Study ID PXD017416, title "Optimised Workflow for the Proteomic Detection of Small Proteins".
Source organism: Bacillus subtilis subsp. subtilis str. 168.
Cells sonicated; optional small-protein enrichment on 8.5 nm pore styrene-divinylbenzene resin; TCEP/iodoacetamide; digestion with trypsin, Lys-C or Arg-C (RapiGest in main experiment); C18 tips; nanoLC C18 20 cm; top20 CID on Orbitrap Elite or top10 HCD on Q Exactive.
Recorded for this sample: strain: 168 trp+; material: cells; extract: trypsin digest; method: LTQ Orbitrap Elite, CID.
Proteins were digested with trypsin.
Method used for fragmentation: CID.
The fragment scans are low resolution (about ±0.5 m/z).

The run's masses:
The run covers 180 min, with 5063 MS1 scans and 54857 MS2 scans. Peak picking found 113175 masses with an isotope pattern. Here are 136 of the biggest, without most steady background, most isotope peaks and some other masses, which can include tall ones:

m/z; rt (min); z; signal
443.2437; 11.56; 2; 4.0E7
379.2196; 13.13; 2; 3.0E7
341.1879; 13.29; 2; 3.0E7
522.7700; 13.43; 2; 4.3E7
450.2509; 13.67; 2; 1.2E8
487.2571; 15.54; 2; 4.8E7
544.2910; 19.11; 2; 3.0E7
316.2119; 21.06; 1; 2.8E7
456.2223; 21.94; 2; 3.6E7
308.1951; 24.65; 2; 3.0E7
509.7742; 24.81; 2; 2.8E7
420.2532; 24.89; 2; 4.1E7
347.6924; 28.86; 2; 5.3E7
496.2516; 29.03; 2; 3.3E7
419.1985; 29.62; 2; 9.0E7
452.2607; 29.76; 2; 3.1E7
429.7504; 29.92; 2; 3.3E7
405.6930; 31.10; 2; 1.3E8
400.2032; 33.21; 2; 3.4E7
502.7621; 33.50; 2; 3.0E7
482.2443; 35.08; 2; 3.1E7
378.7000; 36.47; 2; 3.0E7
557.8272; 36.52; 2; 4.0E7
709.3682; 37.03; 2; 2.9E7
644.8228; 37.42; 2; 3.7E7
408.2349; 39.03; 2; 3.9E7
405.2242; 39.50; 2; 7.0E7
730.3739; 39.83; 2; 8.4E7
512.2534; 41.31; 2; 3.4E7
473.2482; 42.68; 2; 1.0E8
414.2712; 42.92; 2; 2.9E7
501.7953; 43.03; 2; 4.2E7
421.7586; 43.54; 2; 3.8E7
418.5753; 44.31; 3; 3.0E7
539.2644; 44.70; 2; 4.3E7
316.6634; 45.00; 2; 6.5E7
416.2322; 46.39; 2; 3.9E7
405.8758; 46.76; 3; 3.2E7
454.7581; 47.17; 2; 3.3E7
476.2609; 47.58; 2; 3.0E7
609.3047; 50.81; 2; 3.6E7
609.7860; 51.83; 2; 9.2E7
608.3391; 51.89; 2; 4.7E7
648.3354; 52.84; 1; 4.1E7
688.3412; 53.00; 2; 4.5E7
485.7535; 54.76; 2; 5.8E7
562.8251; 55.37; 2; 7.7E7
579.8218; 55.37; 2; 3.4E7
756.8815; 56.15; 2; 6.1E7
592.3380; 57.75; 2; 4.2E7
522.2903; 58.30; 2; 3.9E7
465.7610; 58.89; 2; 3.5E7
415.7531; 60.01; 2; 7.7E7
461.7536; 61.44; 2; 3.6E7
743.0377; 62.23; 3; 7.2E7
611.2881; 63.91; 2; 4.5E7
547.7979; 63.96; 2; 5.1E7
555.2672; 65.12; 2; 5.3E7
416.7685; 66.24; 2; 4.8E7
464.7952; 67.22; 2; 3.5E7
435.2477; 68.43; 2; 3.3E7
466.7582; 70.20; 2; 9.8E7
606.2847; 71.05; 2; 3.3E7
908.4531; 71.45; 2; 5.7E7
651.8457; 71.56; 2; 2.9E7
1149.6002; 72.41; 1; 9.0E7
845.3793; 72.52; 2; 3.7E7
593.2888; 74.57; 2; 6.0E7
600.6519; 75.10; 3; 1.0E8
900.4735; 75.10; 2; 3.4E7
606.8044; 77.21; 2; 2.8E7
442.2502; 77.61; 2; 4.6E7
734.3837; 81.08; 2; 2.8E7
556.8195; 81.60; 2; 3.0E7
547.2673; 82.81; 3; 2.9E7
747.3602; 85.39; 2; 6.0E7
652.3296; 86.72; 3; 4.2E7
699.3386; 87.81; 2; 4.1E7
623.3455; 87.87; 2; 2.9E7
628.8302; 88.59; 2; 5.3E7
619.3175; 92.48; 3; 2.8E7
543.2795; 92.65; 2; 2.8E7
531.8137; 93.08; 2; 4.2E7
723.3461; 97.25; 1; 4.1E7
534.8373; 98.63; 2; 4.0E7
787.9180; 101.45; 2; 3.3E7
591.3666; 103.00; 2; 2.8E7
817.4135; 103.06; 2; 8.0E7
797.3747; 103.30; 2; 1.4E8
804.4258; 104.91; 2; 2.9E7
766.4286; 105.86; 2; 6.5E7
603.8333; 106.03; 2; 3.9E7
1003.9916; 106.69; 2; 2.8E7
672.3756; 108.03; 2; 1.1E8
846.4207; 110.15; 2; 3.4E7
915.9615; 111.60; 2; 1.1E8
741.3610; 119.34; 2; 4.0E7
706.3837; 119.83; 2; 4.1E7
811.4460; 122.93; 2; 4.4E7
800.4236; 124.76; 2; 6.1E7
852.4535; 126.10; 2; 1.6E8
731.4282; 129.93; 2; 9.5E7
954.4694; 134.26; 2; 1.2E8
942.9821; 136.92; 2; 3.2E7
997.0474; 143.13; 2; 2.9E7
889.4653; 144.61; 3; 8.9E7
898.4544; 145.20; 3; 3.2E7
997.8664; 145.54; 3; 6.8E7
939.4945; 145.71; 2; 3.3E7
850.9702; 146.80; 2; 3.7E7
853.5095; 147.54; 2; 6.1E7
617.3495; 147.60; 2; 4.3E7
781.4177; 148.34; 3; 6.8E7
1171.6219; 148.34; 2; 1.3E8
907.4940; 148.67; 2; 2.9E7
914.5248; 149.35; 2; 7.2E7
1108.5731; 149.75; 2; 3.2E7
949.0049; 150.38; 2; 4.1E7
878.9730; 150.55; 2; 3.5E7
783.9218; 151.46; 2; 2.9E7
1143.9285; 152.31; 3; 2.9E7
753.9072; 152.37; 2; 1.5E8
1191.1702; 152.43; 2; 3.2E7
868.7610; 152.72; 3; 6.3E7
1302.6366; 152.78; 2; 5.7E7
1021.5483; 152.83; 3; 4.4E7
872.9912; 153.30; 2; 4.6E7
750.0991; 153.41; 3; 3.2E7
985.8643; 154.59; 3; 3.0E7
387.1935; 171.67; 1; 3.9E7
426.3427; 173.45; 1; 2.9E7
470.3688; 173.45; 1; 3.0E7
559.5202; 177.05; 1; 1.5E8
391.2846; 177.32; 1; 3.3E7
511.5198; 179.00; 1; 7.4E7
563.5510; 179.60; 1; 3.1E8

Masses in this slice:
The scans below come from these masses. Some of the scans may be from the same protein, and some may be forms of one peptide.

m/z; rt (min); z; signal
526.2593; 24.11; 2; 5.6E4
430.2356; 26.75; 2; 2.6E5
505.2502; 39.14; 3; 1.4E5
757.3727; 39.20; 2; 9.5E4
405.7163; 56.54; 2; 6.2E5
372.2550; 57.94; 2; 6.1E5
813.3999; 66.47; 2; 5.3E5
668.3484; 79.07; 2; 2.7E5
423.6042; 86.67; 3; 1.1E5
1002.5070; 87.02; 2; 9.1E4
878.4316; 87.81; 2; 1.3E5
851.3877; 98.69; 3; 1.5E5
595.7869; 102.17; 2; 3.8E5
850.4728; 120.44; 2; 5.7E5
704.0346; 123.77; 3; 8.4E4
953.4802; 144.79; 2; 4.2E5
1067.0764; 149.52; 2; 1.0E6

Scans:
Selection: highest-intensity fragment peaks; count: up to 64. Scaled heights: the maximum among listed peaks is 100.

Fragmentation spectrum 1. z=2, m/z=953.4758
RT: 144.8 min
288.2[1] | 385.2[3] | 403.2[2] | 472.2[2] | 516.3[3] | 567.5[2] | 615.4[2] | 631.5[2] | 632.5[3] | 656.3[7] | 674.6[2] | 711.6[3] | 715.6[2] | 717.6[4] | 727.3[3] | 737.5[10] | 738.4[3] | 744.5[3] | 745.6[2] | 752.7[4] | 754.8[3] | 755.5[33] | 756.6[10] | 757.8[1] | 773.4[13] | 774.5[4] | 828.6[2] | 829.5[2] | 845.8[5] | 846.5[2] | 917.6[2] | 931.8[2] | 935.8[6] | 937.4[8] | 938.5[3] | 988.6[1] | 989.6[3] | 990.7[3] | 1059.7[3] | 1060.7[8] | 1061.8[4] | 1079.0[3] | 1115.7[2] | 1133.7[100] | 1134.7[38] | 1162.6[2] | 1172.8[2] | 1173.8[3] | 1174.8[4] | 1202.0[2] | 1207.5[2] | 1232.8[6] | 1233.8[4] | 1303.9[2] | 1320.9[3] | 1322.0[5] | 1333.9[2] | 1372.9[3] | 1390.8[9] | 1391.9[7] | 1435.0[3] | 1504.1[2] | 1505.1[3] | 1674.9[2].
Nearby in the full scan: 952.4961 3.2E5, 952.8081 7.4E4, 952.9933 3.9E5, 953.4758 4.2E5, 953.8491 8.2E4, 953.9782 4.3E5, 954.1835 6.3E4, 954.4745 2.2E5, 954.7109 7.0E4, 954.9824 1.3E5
Peptide call: DTWIGTVPVGYADGWLR
P(correct): 99%
Alternatives: none
Peak labels: y2 (288.2); y6 (717.6); y8 (937.4); y10 (1133.7); y12 (1333.9); y13 (1390.8); y14 (1504.1); y14 2+ (752.7); y15 2+ (845.8); b3 (403.2); b4 (516.3); b6 (674.6); b7 (773.4); y10-H2O (1115.7); y13-H2O (1372.9); b3-H2O (385.2); b6-H2O (656.3); b7-H2O (755.5); b7-H2O M+1 (756.6); b7 M+1 (774.5); y8 M+1 (938.5); y10 M+1 (1134.7); y13 M+1 (1391.9)

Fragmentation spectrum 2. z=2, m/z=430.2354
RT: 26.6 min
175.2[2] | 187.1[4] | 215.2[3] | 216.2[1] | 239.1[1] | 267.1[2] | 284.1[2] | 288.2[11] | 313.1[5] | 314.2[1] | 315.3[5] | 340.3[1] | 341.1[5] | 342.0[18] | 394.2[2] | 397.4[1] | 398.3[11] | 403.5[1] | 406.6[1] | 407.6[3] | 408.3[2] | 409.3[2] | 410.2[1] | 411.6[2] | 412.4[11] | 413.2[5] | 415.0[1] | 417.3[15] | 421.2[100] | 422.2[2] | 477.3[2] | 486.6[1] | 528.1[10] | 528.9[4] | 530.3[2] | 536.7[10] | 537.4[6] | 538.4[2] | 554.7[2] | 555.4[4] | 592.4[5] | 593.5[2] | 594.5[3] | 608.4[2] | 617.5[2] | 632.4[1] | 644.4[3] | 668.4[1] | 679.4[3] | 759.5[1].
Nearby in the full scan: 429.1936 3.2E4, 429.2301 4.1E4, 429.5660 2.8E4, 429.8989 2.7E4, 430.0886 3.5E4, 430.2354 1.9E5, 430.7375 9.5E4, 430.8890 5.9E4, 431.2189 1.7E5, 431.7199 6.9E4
Peptide call: QSNLELR
P(correct): 80%
Alternatives: none
Peak labels: y2 (288.2); y3 (417.3); y4 (530.3); y5 (644.4); b3-NH3 (313.1); b5-NH3 (555.4); parent-H2O 2+ (421.2)

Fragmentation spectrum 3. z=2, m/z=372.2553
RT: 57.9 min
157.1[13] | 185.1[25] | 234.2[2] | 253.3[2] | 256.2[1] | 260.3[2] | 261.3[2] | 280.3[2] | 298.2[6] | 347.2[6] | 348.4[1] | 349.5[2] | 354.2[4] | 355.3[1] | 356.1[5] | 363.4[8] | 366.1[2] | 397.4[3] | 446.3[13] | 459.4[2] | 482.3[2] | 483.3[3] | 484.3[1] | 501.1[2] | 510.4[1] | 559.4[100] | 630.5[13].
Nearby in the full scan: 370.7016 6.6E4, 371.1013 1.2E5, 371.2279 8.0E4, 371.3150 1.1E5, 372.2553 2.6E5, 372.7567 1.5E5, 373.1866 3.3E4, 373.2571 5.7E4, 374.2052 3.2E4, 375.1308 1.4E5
Peptide call: LALVISK
P(correct): 95%
Alternatives: none
Peak labels: y2 (234.2); y3 (347.2); y4 (446.3); y5 (559.4); y6 (630.5); b2 (185.1); b3 (298.2); b4 (397.4); b5 (510.4); a2 (157.1); a5 (482.3); parent-H2O 2+ (363.4)

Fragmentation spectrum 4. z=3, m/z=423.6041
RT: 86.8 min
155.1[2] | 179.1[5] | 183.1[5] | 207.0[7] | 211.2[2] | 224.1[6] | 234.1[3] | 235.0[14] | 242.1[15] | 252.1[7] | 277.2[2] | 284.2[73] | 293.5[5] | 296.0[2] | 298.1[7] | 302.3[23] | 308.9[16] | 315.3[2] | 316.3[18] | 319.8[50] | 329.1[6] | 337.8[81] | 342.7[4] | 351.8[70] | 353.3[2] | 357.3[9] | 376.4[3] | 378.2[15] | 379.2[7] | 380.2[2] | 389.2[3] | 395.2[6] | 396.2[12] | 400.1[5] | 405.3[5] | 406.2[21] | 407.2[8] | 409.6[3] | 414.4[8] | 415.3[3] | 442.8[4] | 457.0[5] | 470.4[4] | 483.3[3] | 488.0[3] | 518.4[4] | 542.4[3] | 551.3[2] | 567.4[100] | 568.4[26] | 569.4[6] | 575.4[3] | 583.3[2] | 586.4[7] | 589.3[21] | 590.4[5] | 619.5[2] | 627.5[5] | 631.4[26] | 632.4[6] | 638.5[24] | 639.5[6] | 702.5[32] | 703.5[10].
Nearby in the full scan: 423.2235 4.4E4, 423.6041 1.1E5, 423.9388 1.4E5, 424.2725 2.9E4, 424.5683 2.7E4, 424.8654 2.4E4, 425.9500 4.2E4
Peptide call: FKELIAPLPLK
P(correct): 99%
Alternatives: none
Peak labels: y3 (357.3); y4 (470.4); y5 (567.4); y5 2+ (284.2); y6 (638.5); y6 2+ (319.8); b3 (405.3); b4 (518.4); b5 (631.4); b5 2+ (316.3); b6 (702.5); b6 2+ (351.8); y5 M+1 (568.4); b5 M+1 (632.4); y6 M+1 (639.5); b6 M+1 (703.5)

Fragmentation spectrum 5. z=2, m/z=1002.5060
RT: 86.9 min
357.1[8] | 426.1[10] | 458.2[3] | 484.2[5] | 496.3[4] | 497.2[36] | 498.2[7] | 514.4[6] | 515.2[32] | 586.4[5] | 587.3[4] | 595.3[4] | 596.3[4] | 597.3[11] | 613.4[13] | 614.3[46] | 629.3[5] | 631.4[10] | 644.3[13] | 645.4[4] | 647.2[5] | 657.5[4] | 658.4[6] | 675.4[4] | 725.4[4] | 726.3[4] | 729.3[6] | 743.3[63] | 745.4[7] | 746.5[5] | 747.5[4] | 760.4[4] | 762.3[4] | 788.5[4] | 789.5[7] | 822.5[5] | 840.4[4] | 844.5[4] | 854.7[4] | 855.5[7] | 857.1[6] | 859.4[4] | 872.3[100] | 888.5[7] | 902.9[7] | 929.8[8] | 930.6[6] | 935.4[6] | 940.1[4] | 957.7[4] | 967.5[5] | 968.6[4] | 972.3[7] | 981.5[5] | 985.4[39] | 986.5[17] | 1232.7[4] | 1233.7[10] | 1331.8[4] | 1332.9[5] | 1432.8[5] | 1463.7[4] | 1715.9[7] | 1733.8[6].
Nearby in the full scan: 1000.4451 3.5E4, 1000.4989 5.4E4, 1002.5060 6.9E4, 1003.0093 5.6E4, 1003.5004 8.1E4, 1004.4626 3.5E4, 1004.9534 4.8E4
Peptide call: VVQGSAMVDTSALTGESVPR
P(correct): 65%
Alternatives: none
Peak labels: y4 (458.2); y6 (644.3); y7 (745.4); y9 (929.8); y12 (1232.7); y13 (1331.8); y8-H2O (840.4); b18-NH3 (1715.9); a6 (514.4); a9 (859.4); y9 M+1 (930.6)

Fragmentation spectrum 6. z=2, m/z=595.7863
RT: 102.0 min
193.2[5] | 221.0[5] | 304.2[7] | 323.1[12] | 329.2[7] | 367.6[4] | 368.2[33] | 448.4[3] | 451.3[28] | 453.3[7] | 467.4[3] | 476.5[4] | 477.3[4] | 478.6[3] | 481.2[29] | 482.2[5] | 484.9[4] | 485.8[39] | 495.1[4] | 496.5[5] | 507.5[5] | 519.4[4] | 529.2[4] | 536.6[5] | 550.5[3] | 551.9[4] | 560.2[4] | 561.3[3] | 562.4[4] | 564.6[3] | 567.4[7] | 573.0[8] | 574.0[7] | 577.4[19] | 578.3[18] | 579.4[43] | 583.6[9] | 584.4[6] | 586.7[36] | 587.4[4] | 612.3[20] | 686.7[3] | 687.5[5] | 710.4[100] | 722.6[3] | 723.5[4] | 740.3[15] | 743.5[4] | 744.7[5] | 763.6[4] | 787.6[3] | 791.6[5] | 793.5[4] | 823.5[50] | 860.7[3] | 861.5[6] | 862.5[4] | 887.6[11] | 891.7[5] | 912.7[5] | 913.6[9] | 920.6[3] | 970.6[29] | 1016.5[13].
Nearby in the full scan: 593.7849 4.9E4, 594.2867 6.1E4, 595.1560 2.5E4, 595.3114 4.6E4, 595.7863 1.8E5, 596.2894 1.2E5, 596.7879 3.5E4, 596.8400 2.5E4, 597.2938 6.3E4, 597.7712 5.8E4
Peptide call: GYFLMQFER
P(correct): 99%
Alternatives: none
Peak labels: y2 (304.2); y3 (451.3); y4 (579.4); y5 (710.4); y6 (823.5); y7 (970.6); y7 2+ (485.8); y8 2+ (567.4); b3 (368.2); b4 (481.2); b5 (612.3); b6 (740.3); b7 (887.6); b8 (1016.5); y4-NH3 (562.4); a2 (193.2); a4 (453.3); parent-H2O 2+ (586.7); b4 M+1 (482.2)

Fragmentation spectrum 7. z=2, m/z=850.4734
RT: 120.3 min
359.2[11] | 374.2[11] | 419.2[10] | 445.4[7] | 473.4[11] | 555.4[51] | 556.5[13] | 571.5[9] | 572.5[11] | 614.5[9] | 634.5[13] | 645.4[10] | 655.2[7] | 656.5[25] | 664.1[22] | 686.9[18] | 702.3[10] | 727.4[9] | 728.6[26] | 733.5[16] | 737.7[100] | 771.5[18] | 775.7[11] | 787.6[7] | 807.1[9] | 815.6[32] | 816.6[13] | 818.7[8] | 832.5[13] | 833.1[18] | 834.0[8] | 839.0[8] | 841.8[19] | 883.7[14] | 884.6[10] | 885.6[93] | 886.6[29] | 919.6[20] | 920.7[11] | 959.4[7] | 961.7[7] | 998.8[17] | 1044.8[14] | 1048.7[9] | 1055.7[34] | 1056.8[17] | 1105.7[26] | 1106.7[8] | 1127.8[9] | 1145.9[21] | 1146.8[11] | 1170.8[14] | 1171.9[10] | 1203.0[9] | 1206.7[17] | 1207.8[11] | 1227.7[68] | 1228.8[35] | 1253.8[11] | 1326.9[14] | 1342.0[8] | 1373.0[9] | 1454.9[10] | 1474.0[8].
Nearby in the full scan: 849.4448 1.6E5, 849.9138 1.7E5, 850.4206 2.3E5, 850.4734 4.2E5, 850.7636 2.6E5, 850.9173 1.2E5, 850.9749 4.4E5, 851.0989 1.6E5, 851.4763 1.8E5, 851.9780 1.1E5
Peptide call: LIFVGDGINDTPVLAR
P(correct): 99%
Alternatives: none
Peak labels: y5 (555.4); y6 (656.5); y7 (771.5); y8 (885.6); y9 (998.8); y10 (1055.7); y11 (1170.8); y12 (1227.7); y12 2+ (614.5); y13 (1326.9); y13 2+ (664.1); y14 (1474.0); y14 2+ (737.7); b3 (374.2); b4 (473.4); b6 (645.4); b8 (815.6); b10 (1044.8); b14 (1454.9); y13-H2O 2+ (655.2); a4 (445.4); a8 (787.6); parent-H2O 2+ (841.8); y5 M+1 (556.5); b8 M+1 (816.6); y8 M+1 (886.6); y10 M+1 (1056.8); y11 M+1 (1171.9); y12 M+1 (1228.8)

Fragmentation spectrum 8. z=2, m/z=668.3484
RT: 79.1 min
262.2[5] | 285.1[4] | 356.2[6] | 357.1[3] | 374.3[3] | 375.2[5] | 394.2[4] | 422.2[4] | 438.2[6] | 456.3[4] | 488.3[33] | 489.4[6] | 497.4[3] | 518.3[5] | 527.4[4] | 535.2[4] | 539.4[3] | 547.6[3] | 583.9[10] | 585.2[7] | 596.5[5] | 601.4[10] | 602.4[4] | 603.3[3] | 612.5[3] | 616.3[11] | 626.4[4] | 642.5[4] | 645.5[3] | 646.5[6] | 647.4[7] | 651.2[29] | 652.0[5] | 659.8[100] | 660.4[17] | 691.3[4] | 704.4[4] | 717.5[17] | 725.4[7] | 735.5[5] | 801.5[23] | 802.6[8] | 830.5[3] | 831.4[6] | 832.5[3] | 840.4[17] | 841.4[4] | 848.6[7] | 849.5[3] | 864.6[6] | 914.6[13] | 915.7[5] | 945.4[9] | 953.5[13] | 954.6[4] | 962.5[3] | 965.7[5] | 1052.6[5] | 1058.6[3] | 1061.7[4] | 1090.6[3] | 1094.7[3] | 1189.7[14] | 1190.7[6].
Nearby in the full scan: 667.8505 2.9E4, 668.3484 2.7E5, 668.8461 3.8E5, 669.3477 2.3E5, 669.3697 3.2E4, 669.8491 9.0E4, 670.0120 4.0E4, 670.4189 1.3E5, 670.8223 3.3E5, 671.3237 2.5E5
Peptide call: GSNYLEALNQVK
P(correct): 99%
Alternatives: none
Peak labels: y3 (374.3); y4 (488.3); y5 (601.4); y7 (801.5); y8 (914.6); y9 2+ (539.4); b4 (422.2); b5 (535.2); b7 (735.5); b8 (848.6); b9 (962.5); b10 (1090.6); b11 (1189.7); b5-NH3 (518.3); b6-NH3 (647.4); b7-H2O (717.5); b8-H2O (830.5); b8-NH3 (831.4); b9-NH3 (945.4); a4 (394.2); parent-H2O 2+ (659.8); y4 M+1 (489.4); y5 M+1 (602.4); y7 M+1 (802.6); b8-NH3 M+1 (832.5); b8 M+1 (849.5); y8 M+1 (915.7); b11 M+1 (1190.7)

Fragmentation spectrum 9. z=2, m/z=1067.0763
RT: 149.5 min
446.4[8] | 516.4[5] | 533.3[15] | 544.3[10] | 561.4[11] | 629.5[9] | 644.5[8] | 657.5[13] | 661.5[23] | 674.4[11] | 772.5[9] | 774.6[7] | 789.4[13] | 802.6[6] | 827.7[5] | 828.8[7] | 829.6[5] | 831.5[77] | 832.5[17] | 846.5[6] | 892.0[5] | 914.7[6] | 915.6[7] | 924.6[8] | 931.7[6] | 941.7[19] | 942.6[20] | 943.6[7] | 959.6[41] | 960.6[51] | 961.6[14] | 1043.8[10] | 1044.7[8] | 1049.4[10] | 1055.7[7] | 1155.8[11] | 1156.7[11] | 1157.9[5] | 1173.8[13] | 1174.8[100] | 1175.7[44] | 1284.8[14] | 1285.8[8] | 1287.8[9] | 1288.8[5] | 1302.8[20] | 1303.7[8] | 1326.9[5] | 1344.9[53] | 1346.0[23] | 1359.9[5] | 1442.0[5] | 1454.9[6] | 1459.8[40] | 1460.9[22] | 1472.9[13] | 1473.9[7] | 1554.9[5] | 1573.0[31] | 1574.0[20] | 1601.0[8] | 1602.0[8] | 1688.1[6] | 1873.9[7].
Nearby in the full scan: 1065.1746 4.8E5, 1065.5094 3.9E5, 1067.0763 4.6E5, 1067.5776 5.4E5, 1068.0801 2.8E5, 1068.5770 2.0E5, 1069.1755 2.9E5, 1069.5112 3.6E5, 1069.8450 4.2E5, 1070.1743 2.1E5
Peptide call: GYLNILDGILTEGIQSGEIK
P(correct): 50%
Alternatives: GYLNILDGILTEGIQSGELK (prob. 50%)
Leucine and isoleucine cannot be told apart here.
Peak labels (top candidate): y4 (446.4); y5 (533.3); y6 (661.5); y7 (774.6); y8 (831.5); y9 (960.6); y11 (1174.8); y12 (1287.8); y13 (1344.9); y14 (1459.8); y15 (1573.0); b5 (561.4); b6 (674.4); b7 (789.4); b8 (846.5); b9 (959.6); b11 (1173.8); b12 (1302.8); b13 (1359.9); b14 (1472.9); b15 (1601.0); b16 (1688.1); b18 (1873.9); y5-NH3 (516.4); y13-H2O (1326.9); y14-H2O (1442.0); y15-H2O (1554.9); b5-NH3 (544.3); b6-NH3 (657.5); b7-NH3 (772.5); b9-H2O (941.7); b10-NH3 (1055.7); b11-H2O (1155.8); b12-H2O (1284.8); b14-H2O (1454.9); a9 (931.7); y6-NH3 or y12 2+ (644.5); b9-NH3 or y9-H2O (942.6); y8 M+1 (832.5); y9 M+1 (961.6); y11 M+1 (1175.7); b12-H2O M+1 (1285.8); y12 M+1 (1288.8); b12 M+1 (1303.7); y13 M+1 (1346.0); y14 M+1 (1460.9); b14 M+1 (1473.9); y15 M+1 (1574.0); b15 M+1 (1602.0)

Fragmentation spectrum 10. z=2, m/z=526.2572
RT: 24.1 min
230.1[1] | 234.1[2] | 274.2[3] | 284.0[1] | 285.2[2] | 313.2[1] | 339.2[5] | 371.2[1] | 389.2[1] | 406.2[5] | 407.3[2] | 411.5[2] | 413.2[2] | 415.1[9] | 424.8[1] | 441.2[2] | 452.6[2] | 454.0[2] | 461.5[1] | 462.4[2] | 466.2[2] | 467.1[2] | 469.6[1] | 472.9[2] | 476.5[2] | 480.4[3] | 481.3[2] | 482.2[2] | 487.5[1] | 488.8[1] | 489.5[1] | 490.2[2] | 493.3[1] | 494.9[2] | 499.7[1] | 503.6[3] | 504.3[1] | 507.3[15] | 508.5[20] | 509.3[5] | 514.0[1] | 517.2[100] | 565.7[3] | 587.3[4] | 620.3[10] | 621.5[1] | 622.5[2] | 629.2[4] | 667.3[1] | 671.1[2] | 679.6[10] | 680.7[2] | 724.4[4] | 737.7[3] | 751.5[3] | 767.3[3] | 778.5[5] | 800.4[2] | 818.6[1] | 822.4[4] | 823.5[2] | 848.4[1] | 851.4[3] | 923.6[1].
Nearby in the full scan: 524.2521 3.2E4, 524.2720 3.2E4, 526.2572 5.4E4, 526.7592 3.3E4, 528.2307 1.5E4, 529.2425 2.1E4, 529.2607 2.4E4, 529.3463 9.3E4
Peptide call: QTAMLTGDSK
P(correct): 90%
Alternatives: none
Peak labels: y4 (406.2); y5 (507.3); y6 (620.3); y7 (751.5); y8 (822.4); y9 2+ (462.4); b4-NH3 (415.1); b6-NH3 (629.2); b8-H2O (800.4); parent-H2O 2+ (517.2); y4 M+1 (407.3); y8 M+1 (823.5)

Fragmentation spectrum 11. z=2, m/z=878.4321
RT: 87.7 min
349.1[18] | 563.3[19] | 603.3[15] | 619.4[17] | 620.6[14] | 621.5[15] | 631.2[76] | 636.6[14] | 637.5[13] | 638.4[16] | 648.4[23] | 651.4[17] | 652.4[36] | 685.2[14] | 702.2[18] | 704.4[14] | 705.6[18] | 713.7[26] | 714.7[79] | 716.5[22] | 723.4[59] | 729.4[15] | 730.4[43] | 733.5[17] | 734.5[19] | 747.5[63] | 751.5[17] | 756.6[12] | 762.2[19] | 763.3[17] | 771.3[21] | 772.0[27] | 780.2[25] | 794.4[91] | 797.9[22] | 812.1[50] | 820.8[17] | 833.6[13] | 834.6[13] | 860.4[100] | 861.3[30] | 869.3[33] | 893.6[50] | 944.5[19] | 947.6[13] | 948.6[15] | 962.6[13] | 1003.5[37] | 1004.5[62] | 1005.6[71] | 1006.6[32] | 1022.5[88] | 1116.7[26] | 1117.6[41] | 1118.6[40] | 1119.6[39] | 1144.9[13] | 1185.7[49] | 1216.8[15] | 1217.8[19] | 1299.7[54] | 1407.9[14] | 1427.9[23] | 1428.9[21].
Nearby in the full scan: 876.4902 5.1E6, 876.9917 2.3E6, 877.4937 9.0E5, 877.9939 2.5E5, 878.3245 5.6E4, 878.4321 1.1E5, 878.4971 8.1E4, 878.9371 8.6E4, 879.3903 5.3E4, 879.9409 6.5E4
Peptide call: LETINYEVAC(cam)TISSR
P(correct): 99%
Alternatives: none
Peak labels: y3 (349.1); y5 (563.3); y6 (723.4); y7 (794.4); y8 (893.6); y9 (1022.5); y10 (1185.7); y11 (1299.7); b6 (734.5); b8 (962.6); b12 (1407.9); b6-H2O (716.5); b8-H2O (944.5); parent-H2O 2+ (869.3)

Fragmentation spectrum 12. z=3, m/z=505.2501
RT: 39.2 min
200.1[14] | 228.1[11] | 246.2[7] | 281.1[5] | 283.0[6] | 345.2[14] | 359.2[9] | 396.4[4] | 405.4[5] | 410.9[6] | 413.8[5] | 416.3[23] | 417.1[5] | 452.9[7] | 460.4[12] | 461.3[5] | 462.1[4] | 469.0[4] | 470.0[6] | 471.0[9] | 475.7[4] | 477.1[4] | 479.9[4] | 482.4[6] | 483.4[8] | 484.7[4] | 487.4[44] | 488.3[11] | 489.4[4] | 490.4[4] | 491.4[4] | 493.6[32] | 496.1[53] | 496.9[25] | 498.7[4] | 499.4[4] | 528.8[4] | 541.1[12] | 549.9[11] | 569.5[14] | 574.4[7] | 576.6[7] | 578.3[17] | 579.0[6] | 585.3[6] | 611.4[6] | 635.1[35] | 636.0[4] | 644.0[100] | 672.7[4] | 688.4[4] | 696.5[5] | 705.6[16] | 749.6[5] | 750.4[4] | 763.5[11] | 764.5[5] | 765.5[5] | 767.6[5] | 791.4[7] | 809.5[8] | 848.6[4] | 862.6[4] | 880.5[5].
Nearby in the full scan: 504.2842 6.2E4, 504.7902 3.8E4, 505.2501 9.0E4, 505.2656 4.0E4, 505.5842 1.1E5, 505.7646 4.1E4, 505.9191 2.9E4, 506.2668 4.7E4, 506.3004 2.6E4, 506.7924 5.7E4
Peptide call: NLMVHC(cam)ANSAAGLR
P(correct): 99%
Alternatives: none
Peak labels: y3 (345.2); y4 (416.3); y5 (487.4); y6 (574.4); y7 (688.4); y9 2+ (460.4); y10 2+ (528.8); y12 2+ (644.0); b2 (228.1); b3 (359.2); b7 2+ (413.8); b8 2+ (471.0); b10 2+ (549.9); b11 2+ (585.3); y11-H2O 2+ (569.5); y12-H2O 2+ (635.1); a2 (200.1); y11 2+ or b5-NH3 (578.3); y4 M+1 (417.1); y5 M+1 (488.3)

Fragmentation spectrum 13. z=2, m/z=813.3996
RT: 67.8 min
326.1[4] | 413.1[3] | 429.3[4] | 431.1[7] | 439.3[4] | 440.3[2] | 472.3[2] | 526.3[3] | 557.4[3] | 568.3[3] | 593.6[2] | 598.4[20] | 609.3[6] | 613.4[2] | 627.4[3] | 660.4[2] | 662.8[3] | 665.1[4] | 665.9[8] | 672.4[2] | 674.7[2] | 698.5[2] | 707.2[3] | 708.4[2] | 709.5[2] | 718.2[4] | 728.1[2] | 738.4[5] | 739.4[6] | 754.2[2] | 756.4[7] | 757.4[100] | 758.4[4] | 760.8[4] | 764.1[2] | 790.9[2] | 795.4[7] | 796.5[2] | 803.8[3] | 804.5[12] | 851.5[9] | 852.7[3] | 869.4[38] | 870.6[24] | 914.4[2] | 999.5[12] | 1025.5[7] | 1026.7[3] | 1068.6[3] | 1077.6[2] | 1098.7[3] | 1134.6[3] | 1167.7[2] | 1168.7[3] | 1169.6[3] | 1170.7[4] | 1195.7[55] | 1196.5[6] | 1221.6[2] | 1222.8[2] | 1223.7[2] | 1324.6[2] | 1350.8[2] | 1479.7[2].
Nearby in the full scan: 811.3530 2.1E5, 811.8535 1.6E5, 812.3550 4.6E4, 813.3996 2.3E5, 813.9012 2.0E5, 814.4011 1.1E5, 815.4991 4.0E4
Peptide call: ETAEPVELPPTDAEK
P(correct): 99%
Alternatives: none
Peak labels: y6 (660.4); y7 (757.4); y9 (999.5); y10 (1098.7); y11 (1195.7); y11 2+ (598.4); y12 (1324.6); y12 2+ (662.8); y13 2+ (698.5); b4 (431.1); b6 (627.4); b7 (756.4); b8 (869.4); b4-H2O (413.1); b6-H2O (609.3); b7-H2O (738.4); b8-H2O (851.5); parent-H2O 2+ (804.5); y7 M+1 (758.4); b8-H2O M+1 (852.7); y11 M+1 (1196.5)

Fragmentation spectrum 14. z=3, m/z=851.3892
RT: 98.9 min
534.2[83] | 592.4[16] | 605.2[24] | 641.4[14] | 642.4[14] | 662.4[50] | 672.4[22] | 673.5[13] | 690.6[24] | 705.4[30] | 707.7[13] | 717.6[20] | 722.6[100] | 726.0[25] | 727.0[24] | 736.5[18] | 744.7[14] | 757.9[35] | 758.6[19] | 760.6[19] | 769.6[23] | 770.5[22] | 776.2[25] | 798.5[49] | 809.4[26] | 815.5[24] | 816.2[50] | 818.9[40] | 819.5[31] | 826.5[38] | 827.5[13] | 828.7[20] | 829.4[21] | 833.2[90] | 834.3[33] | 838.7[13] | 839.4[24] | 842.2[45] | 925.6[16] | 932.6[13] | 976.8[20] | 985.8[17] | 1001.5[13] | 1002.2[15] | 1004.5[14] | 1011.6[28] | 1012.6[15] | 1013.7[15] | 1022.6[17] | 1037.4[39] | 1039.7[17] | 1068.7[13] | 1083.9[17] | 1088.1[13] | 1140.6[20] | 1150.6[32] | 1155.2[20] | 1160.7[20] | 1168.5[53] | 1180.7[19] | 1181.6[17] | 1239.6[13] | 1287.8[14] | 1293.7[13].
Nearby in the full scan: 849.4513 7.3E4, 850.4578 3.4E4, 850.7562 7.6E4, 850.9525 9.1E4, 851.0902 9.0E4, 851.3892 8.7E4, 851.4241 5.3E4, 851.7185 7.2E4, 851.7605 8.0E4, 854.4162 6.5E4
Peptide call: unknown

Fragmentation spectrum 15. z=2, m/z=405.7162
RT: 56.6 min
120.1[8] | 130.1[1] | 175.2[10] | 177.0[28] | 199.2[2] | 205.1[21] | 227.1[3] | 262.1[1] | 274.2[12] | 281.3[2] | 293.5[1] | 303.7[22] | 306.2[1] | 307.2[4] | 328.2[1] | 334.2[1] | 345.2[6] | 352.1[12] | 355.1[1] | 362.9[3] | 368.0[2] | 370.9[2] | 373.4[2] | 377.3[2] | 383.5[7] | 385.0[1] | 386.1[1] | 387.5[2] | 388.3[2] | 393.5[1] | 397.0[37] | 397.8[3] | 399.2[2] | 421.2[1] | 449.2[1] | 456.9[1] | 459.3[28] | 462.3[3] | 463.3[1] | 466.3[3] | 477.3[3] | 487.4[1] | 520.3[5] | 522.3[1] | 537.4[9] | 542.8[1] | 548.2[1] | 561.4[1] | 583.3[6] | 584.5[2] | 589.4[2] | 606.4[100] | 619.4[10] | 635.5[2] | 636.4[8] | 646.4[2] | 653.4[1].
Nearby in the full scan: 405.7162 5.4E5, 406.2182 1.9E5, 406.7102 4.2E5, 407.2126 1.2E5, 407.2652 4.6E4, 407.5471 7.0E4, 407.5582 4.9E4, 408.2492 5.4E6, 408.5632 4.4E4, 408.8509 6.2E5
Peptide call: GFFNAVR
P(correct): 99%
Alternatives: none
Peak labels: y1 (175.2); y2 (274.2); y3 (345.2); y4 (459.3); y5 (606.4); y5 2+ (303.7); b2 (205.1); b3 (352.1); b4 (466.3); b5 (537.4); b6 (636.4); y5-NH3 (589.4); b5-NH3 (520.3); b6-NH3 (619.4); a2 (177.0); parent-H2O 2+ (397.0); F immonium (120.1)

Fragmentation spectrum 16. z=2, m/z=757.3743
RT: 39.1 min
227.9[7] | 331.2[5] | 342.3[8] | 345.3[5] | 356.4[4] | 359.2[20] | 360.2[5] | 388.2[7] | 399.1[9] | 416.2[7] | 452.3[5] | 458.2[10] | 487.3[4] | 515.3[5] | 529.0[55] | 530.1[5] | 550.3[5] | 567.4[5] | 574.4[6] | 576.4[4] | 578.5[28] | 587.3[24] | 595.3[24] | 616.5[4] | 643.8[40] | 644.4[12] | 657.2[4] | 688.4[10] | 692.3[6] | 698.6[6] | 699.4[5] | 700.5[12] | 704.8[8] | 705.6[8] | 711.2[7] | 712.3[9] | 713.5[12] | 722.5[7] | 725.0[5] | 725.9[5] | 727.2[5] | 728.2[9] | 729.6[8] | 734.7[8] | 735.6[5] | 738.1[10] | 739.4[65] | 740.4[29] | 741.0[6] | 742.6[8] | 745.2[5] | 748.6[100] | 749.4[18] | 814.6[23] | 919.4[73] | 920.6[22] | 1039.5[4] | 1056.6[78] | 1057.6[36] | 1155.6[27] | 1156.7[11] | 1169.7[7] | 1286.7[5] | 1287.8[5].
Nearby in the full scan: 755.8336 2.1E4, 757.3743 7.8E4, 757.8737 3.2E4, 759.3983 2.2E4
Same neutral mass as scan 12, at another charge and at about the same time. Shared peaks include that scan's b3, y3, y4, y5, y6, y7, y10 2+ and y12 2+.
Peptide call: NLMVHC(cam)ANSAAGLR
P(correct): 99%
Alternatives: none
Peak labels: y3 (345.3); y4 (416.2); y5 (487.3); y6 (574.4); y7 (688.4); y9 (919.4); y10 (1056.6); y10 2+ (529.0); y11 (1155.6); y12 (1286.7); y12 2+ (643.8); y13 2+ (700.5); b3 (359.2); b4 (458.2); b5 (595.3); b11 (1169.7); y10-NH3 (1039.5); b3-NH3 (342.3); a3 (331.2); a5 (567.4); y11 2+ or b5-NH3 (578.5); parent-H2O 2+ (748.6); b3 M+1 (360.2); y9 M+1 (920.6); y10 M+1 (1057.6); y11 M+1 (1156.7); y12 M+1 (1287.8)

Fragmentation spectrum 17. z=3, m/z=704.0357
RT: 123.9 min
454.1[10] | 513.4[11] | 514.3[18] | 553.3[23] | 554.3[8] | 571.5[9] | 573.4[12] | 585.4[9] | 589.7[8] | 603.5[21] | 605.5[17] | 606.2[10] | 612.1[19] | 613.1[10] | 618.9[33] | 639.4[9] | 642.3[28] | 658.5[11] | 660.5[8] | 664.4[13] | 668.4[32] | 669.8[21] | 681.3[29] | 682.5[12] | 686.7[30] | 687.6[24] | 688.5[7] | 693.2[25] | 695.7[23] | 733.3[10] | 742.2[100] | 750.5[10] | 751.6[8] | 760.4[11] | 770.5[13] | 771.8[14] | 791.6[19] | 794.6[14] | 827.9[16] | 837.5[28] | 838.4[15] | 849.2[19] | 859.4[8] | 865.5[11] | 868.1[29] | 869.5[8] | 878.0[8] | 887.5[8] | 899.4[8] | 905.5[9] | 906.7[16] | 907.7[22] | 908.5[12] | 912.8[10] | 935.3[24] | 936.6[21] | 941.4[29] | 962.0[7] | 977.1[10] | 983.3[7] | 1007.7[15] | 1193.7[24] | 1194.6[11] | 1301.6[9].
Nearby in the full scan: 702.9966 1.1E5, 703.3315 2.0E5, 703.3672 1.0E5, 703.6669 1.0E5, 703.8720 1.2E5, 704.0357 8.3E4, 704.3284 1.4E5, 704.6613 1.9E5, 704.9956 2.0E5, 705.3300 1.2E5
Peptide call: no confident match

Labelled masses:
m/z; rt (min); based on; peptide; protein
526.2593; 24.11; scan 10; QTAMLTGDSK; cadA
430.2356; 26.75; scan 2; QSNLELR (uncertain); fadR, if the peptide is right
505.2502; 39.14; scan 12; NLMVHC(cam)ANSAAGLR; alr1
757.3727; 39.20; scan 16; NLMVHC(cam)ANSAAGLR; alr1
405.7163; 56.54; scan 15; GFFNAVR; alr1
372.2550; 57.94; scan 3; LALVISK; fadR (or a close relative)
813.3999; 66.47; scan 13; ETAEPVELPPTDAEK; defB
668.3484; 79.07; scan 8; GSNYLEALNQVK; cadA
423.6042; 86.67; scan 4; FKELIAPLPLK; alr1
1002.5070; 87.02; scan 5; VVQGSAMVDTSALTGESVPR (uncertain); cadA, if the peptide is right
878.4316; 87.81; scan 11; LETINYEVAC(cam)TISSR; alr1
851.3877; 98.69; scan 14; not assigned; -
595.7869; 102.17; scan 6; GYFLMQFER; alr1
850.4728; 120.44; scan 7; LIFVGDGINDTPVLAR; cadA
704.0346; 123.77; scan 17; not assigned; -
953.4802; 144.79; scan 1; DTWIGTVPVGYADGWLR; alr1
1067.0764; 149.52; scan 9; GYLNILDGILTEGIQSGEIK (I or L uncertain); fadR

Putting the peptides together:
- Scans 1, 4, 6, 11, 12, 15 and 16: 6 peptides of Alanine racemase 1 (alr1, P10725). These scans cover residues 177-210, 214-220, 275-291 and 350-364 of its 389 residues.
- Scans 3 and 9: 2 peptides of Fatty acid metabolism regulator protein (fadR, P94548). These scans cover residues 83-89 and 125-144 of its 194 residues. 1 of the peptides could also come from a close relative. Scan 2 may belong here too.
- Scans 7, 8 and 10: 3 peptides of Cadmium, zinc and cobalt-transporting ATPase (cadA, O32219). These scans cover residues 385-396, 540-549 and 590-605 of its 702 residues. Scan 5 may belong here too.